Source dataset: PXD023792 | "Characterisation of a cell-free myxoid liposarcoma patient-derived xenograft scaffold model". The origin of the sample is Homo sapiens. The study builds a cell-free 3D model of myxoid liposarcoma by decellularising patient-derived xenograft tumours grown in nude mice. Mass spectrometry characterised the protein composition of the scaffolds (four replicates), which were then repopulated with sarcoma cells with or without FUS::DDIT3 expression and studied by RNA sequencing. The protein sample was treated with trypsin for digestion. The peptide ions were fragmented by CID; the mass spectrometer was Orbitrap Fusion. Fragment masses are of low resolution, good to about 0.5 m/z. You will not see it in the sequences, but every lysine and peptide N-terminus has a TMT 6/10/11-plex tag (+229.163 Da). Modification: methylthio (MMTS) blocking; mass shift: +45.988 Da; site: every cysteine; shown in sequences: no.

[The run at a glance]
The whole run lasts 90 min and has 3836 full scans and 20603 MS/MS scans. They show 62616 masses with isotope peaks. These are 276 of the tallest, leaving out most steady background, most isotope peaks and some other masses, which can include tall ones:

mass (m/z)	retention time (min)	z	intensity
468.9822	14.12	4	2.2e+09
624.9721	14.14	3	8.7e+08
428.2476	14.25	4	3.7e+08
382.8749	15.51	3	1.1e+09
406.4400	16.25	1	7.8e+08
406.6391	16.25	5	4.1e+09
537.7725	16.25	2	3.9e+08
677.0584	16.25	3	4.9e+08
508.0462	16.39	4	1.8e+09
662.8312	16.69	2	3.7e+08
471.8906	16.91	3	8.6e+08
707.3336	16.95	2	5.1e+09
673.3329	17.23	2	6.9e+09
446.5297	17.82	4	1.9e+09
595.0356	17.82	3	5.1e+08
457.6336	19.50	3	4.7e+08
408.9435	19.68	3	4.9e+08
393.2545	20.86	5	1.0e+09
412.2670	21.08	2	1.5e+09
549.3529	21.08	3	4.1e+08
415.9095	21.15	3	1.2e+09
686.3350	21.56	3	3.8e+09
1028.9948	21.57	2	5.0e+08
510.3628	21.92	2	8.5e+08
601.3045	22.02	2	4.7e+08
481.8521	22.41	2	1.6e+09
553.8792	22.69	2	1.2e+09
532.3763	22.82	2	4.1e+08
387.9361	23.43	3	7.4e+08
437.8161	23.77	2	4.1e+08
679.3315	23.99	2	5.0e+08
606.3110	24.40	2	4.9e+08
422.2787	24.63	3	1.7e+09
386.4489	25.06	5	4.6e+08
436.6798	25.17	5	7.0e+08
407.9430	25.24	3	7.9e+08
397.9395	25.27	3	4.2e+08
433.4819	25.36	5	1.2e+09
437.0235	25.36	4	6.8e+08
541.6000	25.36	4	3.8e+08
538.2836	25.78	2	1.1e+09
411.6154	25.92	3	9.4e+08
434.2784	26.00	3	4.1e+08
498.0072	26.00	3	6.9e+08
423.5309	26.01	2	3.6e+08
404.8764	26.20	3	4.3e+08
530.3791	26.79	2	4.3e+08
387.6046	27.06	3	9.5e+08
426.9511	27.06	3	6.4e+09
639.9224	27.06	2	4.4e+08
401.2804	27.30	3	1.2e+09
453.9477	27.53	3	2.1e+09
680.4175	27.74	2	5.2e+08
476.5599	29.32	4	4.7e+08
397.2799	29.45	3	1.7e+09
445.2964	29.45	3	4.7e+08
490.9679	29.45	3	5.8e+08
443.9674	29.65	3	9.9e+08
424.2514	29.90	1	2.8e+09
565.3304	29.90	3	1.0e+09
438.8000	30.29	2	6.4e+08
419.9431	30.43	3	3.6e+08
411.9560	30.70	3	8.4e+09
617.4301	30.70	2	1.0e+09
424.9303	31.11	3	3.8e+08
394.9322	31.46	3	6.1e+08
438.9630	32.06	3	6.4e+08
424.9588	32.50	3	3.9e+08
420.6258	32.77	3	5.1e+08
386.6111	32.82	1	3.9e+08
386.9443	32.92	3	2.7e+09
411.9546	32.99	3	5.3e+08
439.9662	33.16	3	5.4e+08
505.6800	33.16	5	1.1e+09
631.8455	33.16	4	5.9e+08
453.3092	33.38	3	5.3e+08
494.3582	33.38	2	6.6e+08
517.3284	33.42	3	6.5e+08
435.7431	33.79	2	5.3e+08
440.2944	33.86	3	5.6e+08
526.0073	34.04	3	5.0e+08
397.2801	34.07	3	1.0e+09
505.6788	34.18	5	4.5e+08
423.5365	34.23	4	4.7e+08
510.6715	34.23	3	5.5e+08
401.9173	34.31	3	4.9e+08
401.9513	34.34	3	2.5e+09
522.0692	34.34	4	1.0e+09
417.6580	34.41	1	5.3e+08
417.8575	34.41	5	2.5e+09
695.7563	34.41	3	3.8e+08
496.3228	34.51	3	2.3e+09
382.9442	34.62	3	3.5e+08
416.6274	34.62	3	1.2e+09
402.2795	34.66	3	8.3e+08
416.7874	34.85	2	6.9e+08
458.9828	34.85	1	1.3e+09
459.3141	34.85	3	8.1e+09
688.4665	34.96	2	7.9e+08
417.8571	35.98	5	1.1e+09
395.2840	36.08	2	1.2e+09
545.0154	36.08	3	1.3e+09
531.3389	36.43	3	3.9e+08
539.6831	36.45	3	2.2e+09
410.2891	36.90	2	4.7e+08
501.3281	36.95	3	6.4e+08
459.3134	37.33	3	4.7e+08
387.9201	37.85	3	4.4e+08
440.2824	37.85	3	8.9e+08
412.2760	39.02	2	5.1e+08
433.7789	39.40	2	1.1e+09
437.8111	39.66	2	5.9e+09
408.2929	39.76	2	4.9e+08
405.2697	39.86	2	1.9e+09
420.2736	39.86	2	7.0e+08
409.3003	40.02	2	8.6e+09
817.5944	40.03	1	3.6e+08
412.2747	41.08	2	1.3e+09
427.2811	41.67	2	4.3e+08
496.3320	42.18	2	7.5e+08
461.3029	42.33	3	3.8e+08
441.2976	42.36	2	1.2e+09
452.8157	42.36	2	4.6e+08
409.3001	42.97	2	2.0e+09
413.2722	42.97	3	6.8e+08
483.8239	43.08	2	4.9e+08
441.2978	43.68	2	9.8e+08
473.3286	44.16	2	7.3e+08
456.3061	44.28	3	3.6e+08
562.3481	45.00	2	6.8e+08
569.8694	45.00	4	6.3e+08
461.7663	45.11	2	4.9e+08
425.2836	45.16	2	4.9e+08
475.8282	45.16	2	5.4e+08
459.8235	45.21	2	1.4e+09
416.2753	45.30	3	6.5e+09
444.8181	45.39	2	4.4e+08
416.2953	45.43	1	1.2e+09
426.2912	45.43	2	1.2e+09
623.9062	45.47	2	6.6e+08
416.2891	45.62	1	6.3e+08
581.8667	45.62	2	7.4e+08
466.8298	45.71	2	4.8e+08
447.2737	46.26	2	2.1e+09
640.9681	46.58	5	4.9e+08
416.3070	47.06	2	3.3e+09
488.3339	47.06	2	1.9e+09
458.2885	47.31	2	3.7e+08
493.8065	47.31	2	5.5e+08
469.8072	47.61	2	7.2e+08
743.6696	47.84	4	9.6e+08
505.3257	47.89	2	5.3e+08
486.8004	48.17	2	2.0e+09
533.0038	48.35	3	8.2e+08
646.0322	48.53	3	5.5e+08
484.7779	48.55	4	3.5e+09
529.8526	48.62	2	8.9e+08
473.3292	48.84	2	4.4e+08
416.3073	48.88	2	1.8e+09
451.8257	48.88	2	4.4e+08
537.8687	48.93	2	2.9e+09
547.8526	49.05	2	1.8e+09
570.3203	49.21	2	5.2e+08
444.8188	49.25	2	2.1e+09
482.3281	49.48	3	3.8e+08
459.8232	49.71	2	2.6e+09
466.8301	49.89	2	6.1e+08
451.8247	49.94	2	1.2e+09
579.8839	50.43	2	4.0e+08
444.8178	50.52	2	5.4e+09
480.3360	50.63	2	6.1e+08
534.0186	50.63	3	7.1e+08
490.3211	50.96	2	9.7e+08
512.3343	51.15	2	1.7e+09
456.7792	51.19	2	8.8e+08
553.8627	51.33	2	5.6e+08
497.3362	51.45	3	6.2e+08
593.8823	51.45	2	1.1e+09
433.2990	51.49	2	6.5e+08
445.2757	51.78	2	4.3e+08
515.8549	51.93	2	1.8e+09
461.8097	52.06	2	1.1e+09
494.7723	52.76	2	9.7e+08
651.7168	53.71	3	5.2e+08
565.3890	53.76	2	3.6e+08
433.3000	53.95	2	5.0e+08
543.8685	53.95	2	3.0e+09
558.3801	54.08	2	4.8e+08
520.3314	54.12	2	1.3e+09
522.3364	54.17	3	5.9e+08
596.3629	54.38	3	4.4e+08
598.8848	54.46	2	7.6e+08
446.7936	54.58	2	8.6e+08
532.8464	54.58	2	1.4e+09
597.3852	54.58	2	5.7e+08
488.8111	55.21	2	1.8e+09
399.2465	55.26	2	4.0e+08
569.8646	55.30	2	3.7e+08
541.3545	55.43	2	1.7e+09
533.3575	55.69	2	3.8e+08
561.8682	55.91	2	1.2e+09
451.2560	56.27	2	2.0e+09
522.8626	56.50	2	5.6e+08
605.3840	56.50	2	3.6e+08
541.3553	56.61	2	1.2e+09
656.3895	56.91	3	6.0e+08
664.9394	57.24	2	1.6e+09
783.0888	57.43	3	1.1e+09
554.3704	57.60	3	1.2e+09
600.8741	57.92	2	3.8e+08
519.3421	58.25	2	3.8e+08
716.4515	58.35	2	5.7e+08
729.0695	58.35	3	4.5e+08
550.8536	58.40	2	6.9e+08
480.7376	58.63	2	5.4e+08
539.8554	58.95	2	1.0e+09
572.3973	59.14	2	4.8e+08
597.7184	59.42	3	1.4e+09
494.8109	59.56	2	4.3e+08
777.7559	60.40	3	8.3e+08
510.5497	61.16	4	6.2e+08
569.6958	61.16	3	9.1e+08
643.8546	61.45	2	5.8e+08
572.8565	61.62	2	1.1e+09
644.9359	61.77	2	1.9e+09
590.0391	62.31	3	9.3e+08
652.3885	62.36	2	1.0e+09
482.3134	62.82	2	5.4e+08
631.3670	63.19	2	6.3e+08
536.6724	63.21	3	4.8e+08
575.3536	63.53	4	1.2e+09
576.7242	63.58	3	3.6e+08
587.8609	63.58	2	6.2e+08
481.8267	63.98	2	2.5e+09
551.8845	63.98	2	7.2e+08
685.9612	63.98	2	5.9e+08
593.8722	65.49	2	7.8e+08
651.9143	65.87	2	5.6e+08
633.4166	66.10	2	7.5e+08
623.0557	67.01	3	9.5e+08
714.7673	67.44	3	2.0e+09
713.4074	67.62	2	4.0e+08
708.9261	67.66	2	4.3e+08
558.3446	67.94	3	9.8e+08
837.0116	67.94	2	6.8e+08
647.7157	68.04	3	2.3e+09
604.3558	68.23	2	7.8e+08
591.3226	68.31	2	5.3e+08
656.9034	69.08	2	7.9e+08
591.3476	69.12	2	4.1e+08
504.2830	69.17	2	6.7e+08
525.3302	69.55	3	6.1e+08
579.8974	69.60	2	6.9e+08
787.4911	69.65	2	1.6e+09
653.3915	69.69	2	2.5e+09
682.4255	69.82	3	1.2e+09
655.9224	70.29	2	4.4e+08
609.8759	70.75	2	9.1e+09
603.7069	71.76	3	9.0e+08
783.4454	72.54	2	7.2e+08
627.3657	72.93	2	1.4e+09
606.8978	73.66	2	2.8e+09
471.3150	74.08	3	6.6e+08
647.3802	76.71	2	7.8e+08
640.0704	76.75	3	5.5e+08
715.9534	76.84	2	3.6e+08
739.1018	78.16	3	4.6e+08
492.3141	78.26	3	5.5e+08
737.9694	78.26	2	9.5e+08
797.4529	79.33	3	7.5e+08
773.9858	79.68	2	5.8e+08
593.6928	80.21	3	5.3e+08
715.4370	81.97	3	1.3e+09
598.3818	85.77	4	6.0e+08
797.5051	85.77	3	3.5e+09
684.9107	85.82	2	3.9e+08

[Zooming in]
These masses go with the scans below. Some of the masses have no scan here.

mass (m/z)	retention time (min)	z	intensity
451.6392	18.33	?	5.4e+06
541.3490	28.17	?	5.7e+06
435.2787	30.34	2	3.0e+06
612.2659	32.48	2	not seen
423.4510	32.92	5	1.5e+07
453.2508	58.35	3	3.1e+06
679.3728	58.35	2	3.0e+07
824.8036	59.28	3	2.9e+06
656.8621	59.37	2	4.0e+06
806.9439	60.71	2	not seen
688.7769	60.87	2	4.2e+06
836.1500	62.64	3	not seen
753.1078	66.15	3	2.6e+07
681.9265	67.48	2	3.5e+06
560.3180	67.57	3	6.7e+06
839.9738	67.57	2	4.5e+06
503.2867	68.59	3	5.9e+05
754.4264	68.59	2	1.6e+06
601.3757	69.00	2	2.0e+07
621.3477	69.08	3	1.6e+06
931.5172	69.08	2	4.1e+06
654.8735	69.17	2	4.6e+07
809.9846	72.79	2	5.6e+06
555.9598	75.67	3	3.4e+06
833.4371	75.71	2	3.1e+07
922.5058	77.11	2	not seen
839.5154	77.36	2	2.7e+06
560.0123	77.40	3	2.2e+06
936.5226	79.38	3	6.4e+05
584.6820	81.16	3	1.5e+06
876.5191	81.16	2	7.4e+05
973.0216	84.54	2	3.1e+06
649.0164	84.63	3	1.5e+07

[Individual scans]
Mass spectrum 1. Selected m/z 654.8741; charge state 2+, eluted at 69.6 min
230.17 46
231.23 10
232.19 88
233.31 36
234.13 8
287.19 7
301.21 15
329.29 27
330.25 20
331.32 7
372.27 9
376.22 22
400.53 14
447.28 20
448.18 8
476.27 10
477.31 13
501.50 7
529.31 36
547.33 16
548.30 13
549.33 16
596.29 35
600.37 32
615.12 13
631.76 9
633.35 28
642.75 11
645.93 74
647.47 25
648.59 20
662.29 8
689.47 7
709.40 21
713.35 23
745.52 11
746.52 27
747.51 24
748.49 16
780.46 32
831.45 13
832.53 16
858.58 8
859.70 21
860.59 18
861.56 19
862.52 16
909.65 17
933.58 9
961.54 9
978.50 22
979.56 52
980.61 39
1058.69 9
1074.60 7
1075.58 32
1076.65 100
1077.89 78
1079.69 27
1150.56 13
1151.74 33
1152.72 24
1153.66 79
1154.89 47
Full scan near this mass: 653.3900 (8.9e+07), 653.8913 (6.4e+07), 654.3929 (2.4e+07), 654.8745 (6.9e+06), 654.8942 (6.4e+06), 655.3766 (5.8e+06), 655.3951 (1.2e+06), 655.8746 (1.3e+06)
Likeliest peptide: GLEAICAK
Assignment confidence: high
Could also be: none found
Ion assignments:
645.93,p-H2O(2+)
529.31,b3
596.29,y3
600.37,b4
780.46,y5
713.35,b5
376.22,y1
709.40,y4
447.28,y2
933.58,b7
372.27,a2
448.18,y2 isotope
287.19,b1
501.50,a3

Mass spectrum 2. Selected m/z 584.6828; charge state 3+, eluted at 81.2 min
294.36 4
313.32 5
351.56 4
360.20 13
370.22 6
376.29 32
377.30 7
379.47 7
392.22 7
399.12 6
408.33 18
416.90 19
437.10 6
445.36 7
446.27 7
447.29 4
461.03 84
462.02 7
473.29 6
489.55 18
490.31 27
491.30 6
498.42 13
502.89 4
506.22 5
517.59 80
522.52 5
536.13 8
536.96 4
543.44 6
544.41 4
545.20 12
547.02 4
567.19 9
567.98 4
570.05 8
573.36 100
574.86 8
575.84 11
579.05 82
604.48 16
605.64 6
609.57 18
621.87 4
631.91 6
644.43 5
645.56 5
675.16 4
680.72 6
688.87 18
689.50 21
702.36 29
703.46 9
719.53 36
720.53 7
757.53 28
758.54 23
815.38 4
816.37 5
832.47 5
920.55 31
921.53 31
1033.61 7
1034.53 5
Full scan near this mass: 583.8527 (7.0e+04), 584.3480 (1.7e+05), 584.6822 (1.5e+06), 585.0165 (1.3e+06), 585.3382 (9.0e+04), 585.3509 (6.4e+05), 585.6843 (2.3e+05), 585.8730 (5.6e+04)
Likeliest peptide: SLLTLYLDNNK
Assignment confidence: high
Could also be: none found
Ion assignments:
461.03,b6(2+)
579.05,p-H2O(3+)
517.59,b7(2+)
719.53,y4
376.29,y1
920.55,b6
702.36,y4-NH3
757.53,b5
490.31,y2
416.90,y5(2+)
688.87,b10(2+)
604.48,y3
498.42,y6(2+)
360.20,y4(2+)
703.46,y4-NH3 isotope
574.86,b8(2+)
379.47,b5(2+)
720.53,y4 isotope
377.30,y1 isotope
1033.61,b7
631.91,b9(2+)
473.29,y2-NH3
543.44,b3
491.30,y2 isotope
605.64,y3 isotope
832.47,y5
644.43,b4
1034.53,b7 isotope

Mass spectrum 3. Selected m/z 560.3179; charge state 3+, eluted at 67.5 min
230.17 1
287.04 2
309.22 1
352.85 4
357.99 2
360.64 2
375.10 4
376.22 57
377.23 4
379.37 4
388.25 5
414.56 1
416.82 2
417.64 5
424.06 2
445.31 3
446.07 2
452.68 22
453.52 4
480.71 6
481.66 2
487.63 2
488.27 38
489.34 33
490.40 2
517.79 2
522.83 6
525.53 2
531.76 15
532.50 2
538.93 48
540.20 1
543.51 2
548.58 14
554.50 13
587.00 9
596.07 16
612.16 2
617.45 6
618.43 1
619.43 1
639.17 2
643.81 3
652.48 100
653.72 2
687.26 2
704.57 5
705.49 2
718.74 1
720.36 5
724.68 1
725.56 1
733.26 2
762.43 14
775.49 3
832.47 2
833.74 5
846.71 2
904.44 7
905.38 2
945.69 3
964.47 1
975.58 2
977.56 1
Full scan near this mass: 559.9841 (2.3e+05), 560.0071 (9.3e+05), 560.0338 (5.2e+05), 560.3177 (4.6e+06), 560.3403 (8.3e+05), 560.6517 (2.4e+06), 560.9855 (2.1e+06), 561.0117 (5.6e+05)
Likeliest peptide: CLNNLAASQLK
Assignment confidence: high
Could also be: none found
Ion assignments:
652.48,b10(2+)
376.22,y1
488.27,b7(2+)
489.34,y2
452.68,b6(2+)
596.07,b9(2+)
531.76,b8(2+)
554.50,p-H2O(3+)
587.00,b9-H2O(2+)
904.44,b6
617.45,y3
522.83,b8-H2O(2+)
720.36,b4
388.25,y5(2+)
704.57,y4
352.85,y4(2+)
377.23,y1 isotope
775.49,y5
905.38,b6 isotope
490.40,y2 isotope
705.49,y4 isotope
618.43,y3 isotope

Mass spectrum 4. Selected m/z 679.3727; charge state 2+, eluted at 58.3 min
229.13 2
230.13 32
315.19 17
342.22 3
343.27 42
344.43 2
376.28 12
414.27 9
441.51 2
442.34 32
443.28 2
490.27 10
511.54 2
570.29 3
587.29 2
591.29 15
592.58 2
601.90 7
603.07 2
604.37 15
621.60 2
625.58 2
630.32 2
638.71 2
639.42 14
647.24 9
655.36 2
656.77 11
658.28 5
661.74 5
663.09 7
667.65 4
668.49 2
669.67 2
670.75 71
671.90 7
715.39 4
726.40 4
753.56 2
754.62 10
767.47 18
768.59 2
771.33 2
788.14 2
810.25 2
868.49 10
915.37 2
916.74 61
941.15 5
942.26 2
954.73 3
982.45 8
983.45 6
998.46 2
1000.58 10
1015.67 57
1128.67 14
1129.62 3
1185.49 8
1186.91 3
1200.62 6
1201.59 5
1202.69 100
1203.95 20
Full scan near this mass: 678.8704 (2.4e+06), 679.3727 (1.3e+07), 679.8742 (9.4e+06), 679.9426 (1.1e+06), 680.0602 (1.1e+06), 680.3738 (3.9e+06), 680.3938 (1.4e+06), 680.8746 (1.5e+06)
Likeliest peptide: LVCYNNK
Assignment confidence: high
Could also be: none found
Ion assignments:
670.75,p-H2O(2+)
1015.67,y6
343.27,b1
442.34,b2
767.47,y4
315.19,a1
591.29,b3
604.37,y3
376.28,y1
490.27,y2
868.49,b5
414.27,a2
982.45,b6
983.45,b6 isotope
726.40,a4
443.28,b2 isotope
587.29,y3-NH3
998.46,y6-NH3
768.59,y4 isotope

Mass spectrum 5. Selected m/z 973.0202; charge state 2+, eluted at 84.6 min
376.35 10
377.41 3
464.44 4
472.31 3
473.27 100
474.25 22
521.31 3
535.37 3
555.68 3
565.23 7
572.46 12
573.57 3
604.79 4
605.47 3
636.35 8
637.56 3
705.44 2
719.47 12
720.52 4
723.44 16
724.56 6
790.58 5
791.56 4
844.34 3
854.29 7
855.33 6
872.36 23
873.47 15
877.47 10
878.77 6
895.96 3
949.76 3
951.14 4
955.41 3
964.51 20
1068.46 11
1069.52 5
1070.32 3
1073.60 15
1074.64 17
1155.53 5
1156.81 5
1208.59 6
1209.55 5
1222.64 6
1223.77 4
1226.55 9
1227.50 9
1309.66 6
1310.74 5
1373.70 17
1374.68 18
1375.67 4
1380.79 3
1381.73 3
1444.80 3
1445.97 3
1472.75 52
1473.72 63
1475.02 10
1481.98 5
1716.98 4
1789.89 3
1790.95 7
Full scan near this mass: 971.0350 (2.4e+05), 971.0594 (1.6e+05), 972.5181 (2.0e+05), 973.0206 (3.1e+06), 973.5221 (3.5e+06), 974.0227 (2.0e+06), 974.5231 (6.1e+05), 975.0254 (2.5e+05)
Likeliest peptide: SFTASCPVSAFVPK
Assignment confidence: high
Could also be: none found
Ion assignments:
473.27,y2
1472.75,b12
872.36,b6
474.25,y2 isotope
1374.68,b11 isotope
1373.70,b11
723.44,b5
1073.60,y8
873.47,b6 isotope
572.46,y3
719.47,y4
1068.46,b8
877.47,y6
376.35,y1
1226.55,b10
636.35,b4
565.23,b3
854.29,b6-H2O
1222.64,y9
1309.66,y10
1208.59,b10-H2O
724.56,b5 isotope
1310.74,y10 isotope
790.58,y5
1155.53,b9
1069.52,b8 isotope
1223.77,y9 isotope
720.52,y4 isotope
1444.80,a12
844.34,a6
1380.79,y11
1381.73,y11 isotope
573.57,y3 isotope
377.41,y1 isotope
705.44,b5-H2O

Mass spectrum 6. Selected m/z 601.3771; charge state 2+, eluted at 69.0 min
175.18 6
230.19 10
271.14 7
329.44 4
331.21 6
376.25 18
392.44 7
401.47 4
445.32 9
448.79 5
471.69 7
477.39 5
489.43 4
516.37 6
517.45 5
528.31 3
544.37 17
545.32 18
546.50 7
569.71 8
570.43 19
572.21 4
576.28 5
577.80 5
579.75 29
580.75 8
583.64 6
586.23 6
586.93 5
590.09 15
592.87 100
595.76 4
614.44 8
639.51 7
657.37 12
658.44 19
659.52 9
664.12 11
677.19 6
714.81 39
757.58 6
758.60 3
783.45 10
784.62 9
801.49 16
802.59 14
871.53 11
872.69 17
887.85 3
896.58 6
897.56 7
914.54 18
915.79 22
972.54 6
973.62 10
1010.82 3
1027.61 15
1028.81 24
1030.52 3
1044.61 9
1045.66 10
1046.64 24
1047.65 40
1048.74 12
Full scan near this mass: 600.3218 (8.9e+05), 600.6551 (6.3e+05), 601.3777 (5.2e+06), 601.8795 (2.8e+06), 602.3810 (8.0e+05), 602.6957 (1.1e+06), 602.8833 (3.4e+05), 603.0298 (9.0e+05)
Likeliest peptide: TNVLGSILR
Assignment confidence: high
Could also be: none found
Ion assignments:
658.44,y6
545.32,y5
914.54,b7
544.37,b3
801.49,b6
1027.61,b8
657.37,b4
871.53,y8
783.45,b6-H2O
445.32,b2
659.52,y6 isotope
897.56,b7-NH3
639.51,b4-H2O
271.14,y2-NH3
546.50,y5 isotope
757.58,y7
175.18,y1
331.21,b1
516.37,a3
896.58,b7-H2O
528.31,y5-NH3
758.60,y7 isotope

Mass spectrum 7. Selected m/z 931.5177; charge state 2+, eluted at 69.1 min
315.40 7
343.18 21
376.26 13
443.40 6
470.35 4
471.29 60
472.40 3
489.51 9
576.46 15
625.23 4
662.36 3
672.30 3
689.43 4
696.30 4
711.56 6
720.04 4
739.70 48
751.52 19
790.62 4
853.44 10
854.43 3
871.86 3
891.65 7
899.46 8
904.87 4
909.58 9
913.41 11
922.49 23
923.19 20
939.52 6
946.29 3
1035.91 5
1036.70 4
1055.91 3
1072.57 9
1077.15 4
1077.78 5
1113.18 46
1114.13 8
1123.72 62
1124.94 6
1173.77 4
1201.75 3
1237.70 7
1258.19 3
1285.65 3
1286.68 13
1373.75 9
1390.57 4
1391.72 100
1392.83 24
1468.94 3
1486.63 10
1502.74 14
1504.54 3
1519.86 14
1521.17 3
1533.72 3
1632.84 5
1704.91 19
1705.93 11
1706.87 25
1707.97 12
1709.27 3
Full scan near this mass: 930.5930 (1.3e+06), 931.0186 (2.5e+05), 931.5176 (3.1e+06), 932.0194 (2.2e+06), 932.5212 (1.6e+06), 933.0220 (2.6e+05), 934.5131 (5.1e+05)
Likeliest peptide: IQPGNPSCTLSLK
Assignment confidence: high
Could also be: none found
Ion assignments:
1391.72,y11
1123.72,y8
471.29,b2
739.70,b5
1392.83,y11 isotope
343.18,b1
751.52,y12-H2O(2+)
576.46,y3
1502.74,y12-NH3
1519.86,y12
376.26,y1
1286.68,b10
1486.63,b12
1072.57,b8
1373.75,b11
489.51,y2
315.40,a1
1237.70,y9
443.40,a2
711.56,a5
939.52,y6
470.35,y6(2+)
696.30,y11(2+)
689.43,y4
1173.77,b9
625.23,b4
790.62,y5
1468.94,b12-H2O

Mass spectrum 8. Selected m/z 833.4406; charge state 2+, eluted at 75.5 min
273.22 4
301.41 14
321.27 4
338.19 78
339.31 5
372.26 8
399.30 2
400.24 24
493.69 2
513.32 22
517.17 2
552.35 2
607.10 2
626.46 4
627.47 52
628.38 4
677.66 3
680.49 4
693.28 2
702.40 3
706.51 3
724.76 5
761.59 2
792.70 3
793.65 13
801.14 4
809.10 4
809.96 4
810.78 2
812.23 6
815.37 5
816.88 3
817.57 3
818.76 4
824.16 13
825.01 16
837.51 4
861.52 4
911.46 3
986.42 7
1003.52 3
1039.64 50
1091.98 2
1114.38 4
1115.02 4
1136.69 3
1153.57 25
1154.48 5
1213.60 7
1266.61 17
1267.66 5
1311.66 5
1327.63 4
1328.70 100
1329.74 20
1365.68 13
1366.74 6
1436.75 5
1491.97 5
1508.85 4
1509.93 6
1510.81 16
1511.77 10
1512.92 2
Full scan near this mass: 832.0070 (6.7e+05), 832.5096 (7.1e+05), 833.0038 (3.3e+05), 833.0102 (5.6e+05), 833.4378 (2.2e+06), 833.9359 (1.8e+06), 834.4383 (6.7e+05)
Likeliest peptide: AVLNPLCQVDYR
Assignment confidence: high
Could also be: none found
Ion assignments:
1328.70,b10
338.19,y2
627.47,b4
1039.64,y8
1153.57,y9
400.24,b2
513.32,b3
1329.74,b10 isotope
1266.61,y10
301.41,b1
1365.68,y11
824.16,p-H2O(2+)
372.26,a2
1213.60,b9
986.42,b7
812.23,y6-NH3
1366.74,y11 isotope
1267.66,y10 isotope
1154.48,y9 isotope
1311.66,b10-NH3
628.38,b4 isotope
321.27,y2-NH3
837.51,b6
273.22,a1
680.49,y5
706.51,b5-H2O
552.35,y4

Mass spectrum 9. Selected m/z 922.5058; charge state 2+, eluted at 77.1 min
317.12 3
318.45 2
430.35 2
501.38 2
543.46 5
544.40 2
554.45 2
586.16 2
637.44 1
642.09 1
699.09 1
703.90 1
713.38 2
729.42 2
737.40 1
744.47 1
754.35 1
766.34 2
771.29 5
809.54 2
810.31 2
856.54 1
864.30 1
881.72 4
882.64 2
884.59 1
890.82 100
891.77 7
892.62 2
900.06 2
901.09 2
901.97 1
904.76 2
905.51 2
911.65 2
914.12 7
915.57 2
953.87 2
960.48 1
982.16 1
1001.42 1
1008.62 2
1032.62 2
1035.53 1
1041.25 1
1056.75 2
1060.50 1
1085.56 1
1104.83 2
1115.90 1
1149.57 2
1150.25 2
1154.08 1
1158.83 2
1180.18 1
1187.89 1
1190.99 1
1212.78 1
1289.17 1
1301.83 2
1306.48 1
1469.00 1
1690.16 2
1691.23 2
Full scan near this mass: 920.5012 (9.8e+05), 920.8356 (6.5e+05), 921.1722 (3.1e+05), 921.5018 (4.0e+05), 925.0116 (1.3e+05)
Likeliest peptide: SLLWTETFM(ox)NK
Assignment confidence: fairly high
Could also be: none found
Ion assignments:
543.46,b3
317.12,b1
544.40,b3 isotope
430.35,b2

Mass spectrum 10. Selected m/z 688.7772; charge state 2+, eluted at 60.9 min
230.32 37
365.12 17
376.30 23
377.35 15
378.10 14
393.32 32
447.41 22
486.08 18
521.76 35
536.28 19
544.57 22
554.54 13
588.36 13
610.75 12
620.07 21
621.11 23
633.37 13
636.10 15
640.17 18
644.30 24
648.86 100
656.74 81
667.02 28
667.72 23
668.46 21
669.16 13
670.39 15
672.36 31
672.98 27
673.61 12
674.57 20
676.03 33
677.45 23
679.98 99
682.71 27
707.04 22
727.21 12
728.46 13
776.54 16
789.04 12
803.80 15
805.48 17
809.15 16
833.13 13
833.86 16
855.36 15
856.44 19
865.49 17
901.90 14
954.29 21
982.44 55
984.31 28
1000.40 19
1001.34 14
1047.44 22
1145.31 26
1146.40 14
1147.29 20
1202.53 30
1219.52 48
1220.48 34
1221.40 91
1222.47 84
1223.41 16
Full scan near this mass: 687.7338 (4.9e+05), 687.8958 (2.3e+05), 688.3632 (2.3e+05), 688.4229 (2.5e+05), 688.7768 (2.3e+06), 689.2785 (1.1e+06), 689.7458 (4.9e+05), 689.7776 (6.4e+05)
Likeliest peptide: YQCYCYGR
Assignment confidence: high
Could also be: none found
Ion assignments:
679.98,p-H2O(2+)
982.44,b5
393.32,b1
1202.53,b7
984.31,y7
1145.31,b6
856.44,y6
670.39,b3
1146.40,b6 isotope

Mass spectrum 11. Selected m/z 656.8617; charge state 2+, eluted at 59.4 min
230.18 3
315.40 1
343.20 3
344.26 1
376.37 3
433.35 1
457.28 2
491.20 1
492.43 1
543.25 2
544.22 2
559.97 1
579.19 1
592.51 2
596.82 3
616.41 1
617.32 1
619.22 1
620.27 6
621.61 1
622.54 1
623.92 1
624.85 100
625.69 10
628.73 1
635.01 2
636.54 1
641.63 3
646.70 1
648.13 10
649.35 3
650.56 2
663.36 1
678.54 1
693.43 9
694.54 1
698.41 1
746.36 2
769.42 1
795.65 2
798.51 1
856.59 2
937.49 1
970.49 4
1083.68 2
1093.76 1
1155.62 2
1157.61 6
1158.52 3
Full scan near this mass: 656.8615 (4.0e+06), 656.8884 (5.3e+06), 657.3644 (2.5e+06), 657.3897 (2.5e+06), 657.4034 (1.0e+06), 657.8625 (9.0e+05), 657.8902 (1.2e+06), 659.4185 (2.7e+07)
Likeliest peptide: LCQPYGK
Assignment confidence: high
Could also be: none found
Ion assignments:
648.13,p-H2O(2+)
693.43,y4
620.27,b3
970.49,y6
343.20,b1
376.37,y1
694.54,y4 isotope

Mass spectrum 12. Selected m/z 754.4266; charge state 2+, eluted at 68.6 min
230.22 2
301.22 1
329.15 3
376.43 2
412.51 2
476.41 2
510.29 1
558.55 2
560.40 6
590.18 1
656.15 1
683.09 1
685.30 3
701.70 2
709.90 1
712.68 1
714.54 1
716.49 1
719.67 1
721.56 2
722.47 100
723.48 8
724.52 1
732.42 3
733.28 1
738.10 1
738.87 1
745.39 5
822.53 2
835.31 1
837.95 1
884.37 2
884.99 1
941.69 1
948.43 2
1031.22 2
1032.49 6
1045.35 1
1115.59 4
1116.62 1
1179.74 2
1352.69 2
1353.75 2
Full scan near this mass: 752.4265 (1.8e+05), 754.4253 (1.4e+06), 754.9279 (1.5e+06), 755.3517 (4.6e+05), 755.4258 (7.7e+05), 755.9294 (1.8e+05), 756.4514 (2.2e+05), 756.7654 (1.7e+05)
Likeliest peptide: VM(ox)PICLPSK
Assignment confidence: fairly high
Could also be: none found
Ion assignments:
1032.49,y7
560.40,y3
745.39,p-H2O(2+)
1115.59,b8-NH3
329.15,b1
948.43,b6
1116.62,b8-NH3 isotope

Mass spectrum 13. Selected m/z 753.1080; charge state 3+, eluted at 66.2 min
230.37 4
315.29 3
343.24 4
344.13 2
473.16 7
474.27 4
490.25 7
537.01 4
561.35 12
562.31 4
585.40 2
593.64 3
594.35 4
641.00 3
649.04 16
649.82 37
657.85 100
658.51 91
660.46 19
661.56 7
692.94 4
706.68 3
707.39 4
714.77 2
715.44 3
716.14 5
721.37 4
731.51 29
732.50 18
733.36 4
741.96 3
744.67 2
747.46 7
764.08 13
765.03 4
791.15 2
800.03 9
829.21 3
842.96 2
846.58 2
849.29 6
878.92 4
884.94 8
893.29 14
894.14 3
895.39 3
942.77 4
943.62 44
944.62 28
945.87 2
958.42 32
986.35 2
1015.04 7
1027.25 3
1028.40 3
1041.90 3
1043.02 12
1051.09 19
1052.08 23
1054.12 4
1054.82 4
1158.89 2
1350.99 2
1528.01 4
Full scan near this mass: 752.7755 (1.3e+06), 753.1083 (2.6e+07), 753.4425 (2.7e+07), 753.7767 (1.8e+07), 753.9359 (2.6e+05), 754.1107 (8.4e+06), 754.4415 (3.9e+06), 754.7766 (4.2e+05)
Likeliest peptide: LFAVAPN(deam)QNLKEQGLR
Assignment confidence: medium
Could also be: LFAVAPNQN(deam)LKEQGLR - very low
Ion assignments (top candidate):
657.85,y9(2+)
943.62,b7
649.82,b10(2+)
958.42,y15(2+)
731.51,b5
944.62,b7 isotope
660.46,b4
649.04,y9-H2O(2+)
893.29,b12(2+)
764.08,y11(2+)
561.35,b3
884.94,y14(2+)
661.56,b4 isotope
490.25,b2
343.24,b1
562.31,b3 isotope
715.44,y10(2+)
641.00,b10-H2O(2+)
315.29,a1

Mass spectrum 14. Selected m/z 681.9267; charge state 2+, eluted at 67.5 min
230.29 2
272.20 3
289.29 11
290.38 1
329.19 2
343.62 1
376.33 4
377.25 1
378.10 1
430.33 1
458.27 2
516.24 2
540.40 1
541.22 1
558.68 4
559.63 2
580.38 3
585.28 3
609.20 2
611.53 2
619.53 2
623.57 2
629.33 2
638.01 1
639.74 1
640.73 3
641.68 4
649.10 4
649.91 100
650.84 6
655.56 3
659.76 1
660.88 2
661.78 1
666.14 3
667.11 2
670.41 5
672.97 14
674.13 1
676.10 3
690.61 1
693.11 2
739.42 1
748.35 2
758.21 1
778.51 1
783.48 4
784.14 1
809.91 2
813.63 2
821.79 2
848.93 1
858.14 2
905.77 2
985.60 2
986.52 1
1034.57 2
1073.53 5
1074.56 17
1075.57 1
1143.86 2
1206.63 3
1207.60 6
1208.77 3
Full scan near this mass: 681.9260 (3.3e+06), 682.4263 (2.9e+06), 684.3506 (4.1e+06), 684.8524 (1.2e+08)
Likeliest peptide: VEVLLGM(ox)K
Assignment confidence: fairly high
Could also be: none found
Ion assignments:
672.97,p-H2O(2+)
670.41,b4
376.33,y1
783.48,b5
580.38,y3
458.27,b2
1034.57,y7
329.19,b1

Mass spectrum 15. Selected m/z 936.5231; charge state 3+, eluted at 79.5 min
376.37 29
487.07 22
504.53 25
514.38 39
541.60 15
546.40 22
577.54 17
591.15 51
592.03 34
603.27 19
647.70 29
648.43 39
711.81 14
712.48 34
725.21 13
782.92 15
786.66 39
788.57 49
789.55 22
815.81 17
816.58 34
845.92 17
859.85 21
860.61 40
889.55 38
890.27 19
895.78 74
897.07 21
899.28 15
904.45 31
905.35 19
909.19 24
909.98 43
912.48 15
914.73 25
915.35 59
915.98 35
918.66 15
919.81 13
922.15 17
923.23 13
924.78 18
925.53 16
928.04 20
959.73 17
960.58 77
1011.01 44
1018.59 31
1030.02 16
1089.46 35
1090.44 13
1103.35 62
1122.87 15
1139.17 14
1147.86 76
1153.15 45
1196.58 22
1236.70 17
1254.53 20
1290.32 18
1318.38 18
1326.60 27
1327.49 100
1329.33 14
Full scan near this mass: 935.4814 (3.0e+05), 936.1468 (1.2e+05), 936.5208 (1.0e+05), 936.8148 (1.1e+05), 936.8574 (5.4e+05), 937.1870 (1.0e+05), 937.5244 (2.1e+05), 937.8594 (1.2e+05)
Likeliest peptide: ANVPNKVIQCFAETGQVQK
Assignment confidence: high
Could also be: none found
Ion assignments:
1147.86,y16(2+)
895.78,b12(2+)
1103.35,b16(2+)
788.57,y5
1011.01,b14(2+)
786.66,b10(2+)
514.38,b3
889.55,y6
1018.59,y7
376.37,y1
789.55,y5 isotope
1254.53,y18(2+)
1236.70,y9

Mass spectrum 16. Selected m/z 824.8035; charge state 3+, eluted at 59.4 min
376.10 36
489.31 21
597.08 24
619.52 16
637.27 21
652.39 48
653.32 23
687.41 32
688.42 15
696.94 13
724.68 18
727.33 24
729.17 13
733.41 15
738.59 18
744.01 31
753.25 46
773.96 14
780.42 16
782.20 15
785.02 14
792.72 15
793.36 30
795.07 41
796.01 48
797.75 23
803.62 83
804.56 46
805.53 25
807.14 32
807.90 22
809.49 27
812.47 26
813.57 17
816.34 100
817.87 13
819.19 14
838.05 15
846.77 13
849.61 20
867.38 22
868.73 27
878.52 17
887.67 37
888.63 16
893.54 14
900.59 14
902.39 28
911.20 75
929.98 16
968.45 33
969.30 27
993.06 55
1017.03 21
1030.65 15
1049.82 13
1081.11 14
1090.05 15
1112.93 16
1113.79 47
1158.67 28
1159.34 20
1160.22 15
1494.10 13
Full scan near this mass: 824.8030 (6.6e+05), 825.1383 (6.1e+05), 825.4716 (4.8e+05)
Likeliest peptide: no reliable match

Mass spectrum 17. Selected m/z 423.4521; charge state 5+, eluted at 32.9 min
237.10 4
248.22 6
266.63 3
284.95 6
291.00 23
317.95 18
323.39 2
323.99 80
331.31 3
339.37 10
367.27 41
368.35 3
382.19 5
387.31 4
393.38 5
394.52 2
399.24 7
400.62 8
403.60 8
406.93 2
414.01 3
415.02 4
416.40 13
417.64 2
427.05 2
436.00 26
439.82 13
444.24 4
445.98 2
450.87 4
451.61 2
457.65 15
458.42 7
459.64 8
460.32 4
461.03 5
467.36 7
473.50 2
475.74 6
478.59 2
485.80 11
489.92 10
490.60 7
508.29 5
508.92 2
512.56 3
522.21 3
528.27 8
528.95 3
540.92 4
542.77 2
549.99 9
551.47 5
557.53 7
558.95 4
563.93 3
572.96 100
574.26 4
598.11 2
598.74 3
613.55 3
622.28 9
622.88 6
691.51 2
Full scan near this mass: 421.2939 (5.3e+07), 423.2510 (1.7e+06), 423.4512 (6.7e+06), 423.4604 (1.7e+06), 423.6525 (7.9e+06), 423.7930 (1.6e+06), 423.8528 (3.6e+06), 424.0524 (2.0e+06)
Likeliest peptide: unassigned

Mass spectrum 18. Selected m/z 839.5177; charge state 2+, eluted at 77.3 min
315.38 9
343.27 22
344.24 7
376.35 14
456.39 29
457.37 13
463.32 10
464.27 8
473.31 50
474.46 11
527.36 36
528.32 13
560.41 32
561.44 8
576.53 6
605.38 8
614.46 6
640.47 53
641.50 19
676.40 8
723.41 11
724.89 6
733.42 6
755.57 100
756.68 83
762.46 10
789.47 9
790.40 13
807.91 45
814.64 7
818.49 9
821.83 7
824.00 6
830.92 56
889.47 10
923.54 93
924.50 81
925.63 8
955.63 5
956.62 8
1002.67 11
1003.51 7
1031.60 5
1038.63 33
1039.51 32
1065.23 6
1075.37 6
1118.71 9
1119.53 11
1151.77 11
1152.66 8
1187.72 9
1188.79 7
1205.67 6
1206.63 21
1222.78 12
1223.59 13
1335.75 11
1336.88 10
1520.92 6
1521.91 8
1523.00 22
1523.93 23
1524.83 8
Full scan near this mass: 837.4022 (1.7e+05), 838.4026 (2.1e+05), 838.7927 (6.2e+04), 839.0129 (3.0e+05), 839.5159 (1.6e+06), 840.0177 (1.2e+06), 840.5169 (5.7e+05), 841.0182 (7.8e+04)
Likeliest peptide: LLALN(deam)SLYSPK
Assignment confidence: high
Could also be: none found
Ion assignments:
755.57,b5
923.54,y6
830.92,p-H2O(2+)
640.47,b4
473.31,y2
527.36,b3
1038.63,y7
560.41,y3
456.39,b2
343.27,b1
641.50,b4 isotope
376.35,y1
528.32,b3 isotope
1222.78,y9
723.41,y4
1151.77,y8
474.46,y2 isotope
1335.75,y10
1336.88,y10 isotope
315.38,a1
818.49,y5-H2O
1118.71,b8
1187.72,b9-H2O
561.44,y3 isotope
1152.66,y8 isotope
814.64,a6
576.53,y8(2+)
955.63,b7

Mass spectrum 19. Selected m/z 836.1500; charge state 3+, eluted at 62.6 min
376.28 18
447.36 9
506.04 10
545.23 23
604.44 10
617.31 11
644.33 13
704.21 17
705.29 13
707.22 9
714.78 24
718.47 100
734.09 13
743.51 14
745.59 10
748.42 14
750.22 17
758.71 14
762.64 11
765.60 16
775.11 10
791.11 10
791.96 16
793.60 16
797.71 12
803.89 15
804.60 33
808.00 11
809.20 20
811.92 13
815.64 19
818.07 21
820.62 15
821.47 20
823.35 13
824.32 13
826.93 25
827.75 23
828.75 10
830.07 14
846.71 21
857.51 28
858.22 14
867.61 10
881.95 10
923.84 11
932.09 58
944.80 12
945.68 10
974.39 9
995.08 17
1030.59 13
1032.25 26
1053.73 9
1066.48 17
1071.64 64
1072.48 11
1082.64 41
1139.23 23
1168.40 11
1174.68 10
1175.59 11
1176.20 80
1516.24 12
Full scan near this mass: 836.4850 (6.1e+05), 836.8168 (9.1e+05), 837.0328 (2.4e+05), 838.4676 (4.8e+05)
Likeliest peptide: LTTVCPTSKPQTQGLAK
Assignment confidence: high
Could also be: none found
Ion assignments:
718.47,b9(2+)
1071.64,y8
932.09,y13(2+)
1082.64,y16(2+)
857.51,y12(2+)
1032.25,y15(2+)
545.23,b3
846.71,y6
809.20,y11(2+)
376.28,y1
1066.48,b16(2+)
793.60,b5
758.71,y10(2+)
644.33,b4
1030.59,b15(2+)
617.31,y4
1072.48,y8 isotope
881.95,b12(2+)
745.59,y5
447.36,y2
974.39,y7 or b14(2+)

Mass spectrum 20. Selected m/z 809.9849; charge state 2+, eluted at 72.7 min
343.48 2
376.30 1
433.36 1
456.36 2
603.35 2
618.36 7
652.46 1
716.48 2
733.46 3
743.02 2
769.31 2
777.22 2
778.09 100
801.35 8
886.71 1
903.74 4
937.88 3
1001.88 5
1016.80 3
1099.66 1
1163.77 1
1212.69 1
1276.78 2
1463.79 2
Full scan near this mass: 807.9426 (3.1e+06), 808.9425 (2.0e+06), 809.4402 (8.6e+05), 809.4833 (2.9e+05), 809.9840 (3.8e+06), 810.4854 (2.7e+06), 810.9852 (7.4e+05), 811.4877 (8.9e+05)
Likeliest peptide: LLM(ox)LGLDNAGK
Assignment confidence: high
Could also be: none found
Ion assignments:
618.36,y4
1001.88,b7
903.74,y7
1016.80,y8
733.46,y5
456.36,b2
343.48,b1
433.36,y2
376.30,y1

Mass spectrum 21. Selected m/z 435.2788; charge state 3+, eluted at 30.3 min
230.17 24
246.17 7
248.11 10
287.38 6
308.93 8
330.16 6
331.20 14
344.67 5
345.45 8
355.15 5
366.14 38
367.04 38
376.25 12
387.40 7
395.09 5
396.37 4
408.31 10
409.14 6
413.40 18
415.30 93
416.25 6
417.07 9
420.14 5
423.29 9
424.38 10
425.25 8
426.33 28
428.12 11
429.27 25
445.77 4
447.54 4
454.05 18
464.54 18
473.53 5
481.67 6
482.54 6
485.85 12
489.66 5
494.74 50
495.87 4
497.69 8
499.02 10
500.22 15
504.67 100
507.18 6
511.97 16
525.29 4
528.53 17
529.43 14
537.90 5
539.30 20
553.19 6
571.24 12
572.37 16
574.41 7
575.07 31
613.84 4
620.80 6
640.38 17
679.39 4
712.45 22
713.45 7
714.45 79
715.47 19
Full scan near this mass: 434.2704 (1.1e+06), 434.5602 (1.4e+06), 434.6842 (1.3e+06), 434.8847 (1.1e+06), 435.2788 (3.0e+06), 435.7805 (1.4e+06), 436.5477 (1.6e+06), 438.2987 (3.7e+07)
Likeliest peptide: unassigned

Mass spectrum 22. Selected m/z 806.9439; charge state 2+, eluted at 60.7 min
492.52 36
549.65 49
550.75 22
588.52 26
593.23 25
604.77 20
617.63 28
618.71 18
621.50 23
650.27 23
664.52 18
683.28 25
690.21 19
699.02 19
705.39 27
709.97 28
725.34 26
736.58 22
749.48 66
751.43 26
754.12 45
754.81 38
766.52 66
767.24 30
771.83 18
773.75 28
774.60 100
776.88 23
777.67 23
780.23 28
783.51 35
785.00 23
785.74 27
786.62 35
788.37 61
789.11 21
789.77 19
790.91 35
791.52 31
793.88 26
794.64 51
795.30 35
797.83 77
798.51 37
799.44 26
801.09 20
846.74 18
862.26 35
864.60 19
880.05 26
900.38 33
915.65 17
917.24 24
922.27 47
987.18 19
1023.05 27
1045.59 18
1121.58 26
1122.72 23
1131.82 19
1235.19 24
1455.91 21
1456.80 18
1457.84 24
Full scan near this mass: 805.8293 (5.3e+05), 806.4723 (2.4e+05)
Likeliest peptide: CIGTTLGAASSK
Assignment confidence: high
Could also be: none found
Ion assignments:
797.83,p-H2O(2+)
749.48,y6
492.52,b2
1121.58,y10
751.43,b5
621.50,y4
650.27,b4
1122.72,y10 isotope
864.60,b6
1045.59,b9-H2O

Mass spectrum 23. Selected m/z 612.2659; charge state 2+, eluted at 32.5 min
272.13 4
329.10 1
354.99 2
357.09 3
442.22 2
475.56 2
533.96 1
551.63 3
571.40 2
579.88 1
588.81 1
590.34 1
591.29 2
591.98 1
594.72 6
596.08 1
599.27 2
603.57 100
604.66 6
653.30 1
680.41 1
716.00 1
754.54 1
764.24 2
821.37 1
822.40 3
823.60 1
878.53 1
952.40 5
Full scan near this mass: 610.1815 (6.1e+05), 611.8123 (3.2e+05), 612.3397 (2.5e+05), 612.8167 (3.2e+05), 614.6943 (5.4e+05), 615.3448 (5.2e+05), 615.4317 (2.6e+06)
Likeliest peptide: ECGEEEPR
Assignment confidence: fairly high
Could also be: none found
Ion assignments:
603.57,p-H2O(2+)
952.40,b6
272.13,y2

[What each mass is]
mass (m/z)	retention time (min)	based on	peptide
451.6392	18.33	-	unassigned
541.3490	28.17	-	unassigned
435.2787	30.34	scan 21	unassigned
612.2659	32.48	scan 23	ECGEEEPR
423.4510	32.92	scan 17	unassigned
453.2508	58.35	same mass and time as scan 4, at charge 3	LVCYNNK
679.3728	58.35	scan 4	LVCYNNK
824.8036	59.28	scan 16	unassigned
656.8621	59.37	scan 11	LCQPYGK
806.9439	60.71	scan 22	CIGTTLGAASSK
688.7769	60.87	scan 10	YQCYCYGR
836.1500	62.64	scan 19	LTTVCPTSKPQTQGLAK
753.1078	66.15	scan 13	LFAVAPN(deam)QNLKEQGLR (site uncertain)
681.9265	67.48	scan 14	VEVLLGM(ox)K
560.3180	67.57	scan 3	CLNNLAASQLK
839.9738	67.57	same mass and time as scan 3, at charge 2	CLNNLAASQLK
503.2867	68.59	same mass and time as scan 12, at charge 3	VM(ox)PICLPSK
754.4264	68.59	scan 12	VM(ox)PICLPSK
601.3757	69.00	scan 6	TNVLGSILR
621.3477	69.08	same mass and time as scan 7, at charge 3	IQPGNPSCTLSLK
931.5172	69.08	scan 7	IQPGNPSCTLSLK
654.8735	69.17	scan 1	GLEAICAK
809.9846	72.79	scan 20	LLM(ox)LGLDNAGK
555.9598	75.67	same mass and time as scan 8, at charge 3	AVLNPLCQVDYR
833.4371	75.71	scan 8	AVLNPLCQVDYR
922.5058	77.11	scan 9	SLLWTETFM(ox)NK
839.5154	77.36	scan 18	LLALN(deam)SLYSPK
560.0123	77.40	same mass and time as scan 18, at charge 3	LLALN(deam)SLYSPK
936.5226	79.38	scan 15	ANVPNKVIQCFAETGQVQK
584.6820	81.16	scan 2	SLLTLYLDNNK
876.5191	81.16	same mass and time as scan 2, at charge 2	SLLTLYLDNNK
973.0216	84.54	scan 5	SFTASCPVSAFVPK
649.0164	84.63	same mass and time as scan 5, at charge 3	SFTASCPVSAFVPK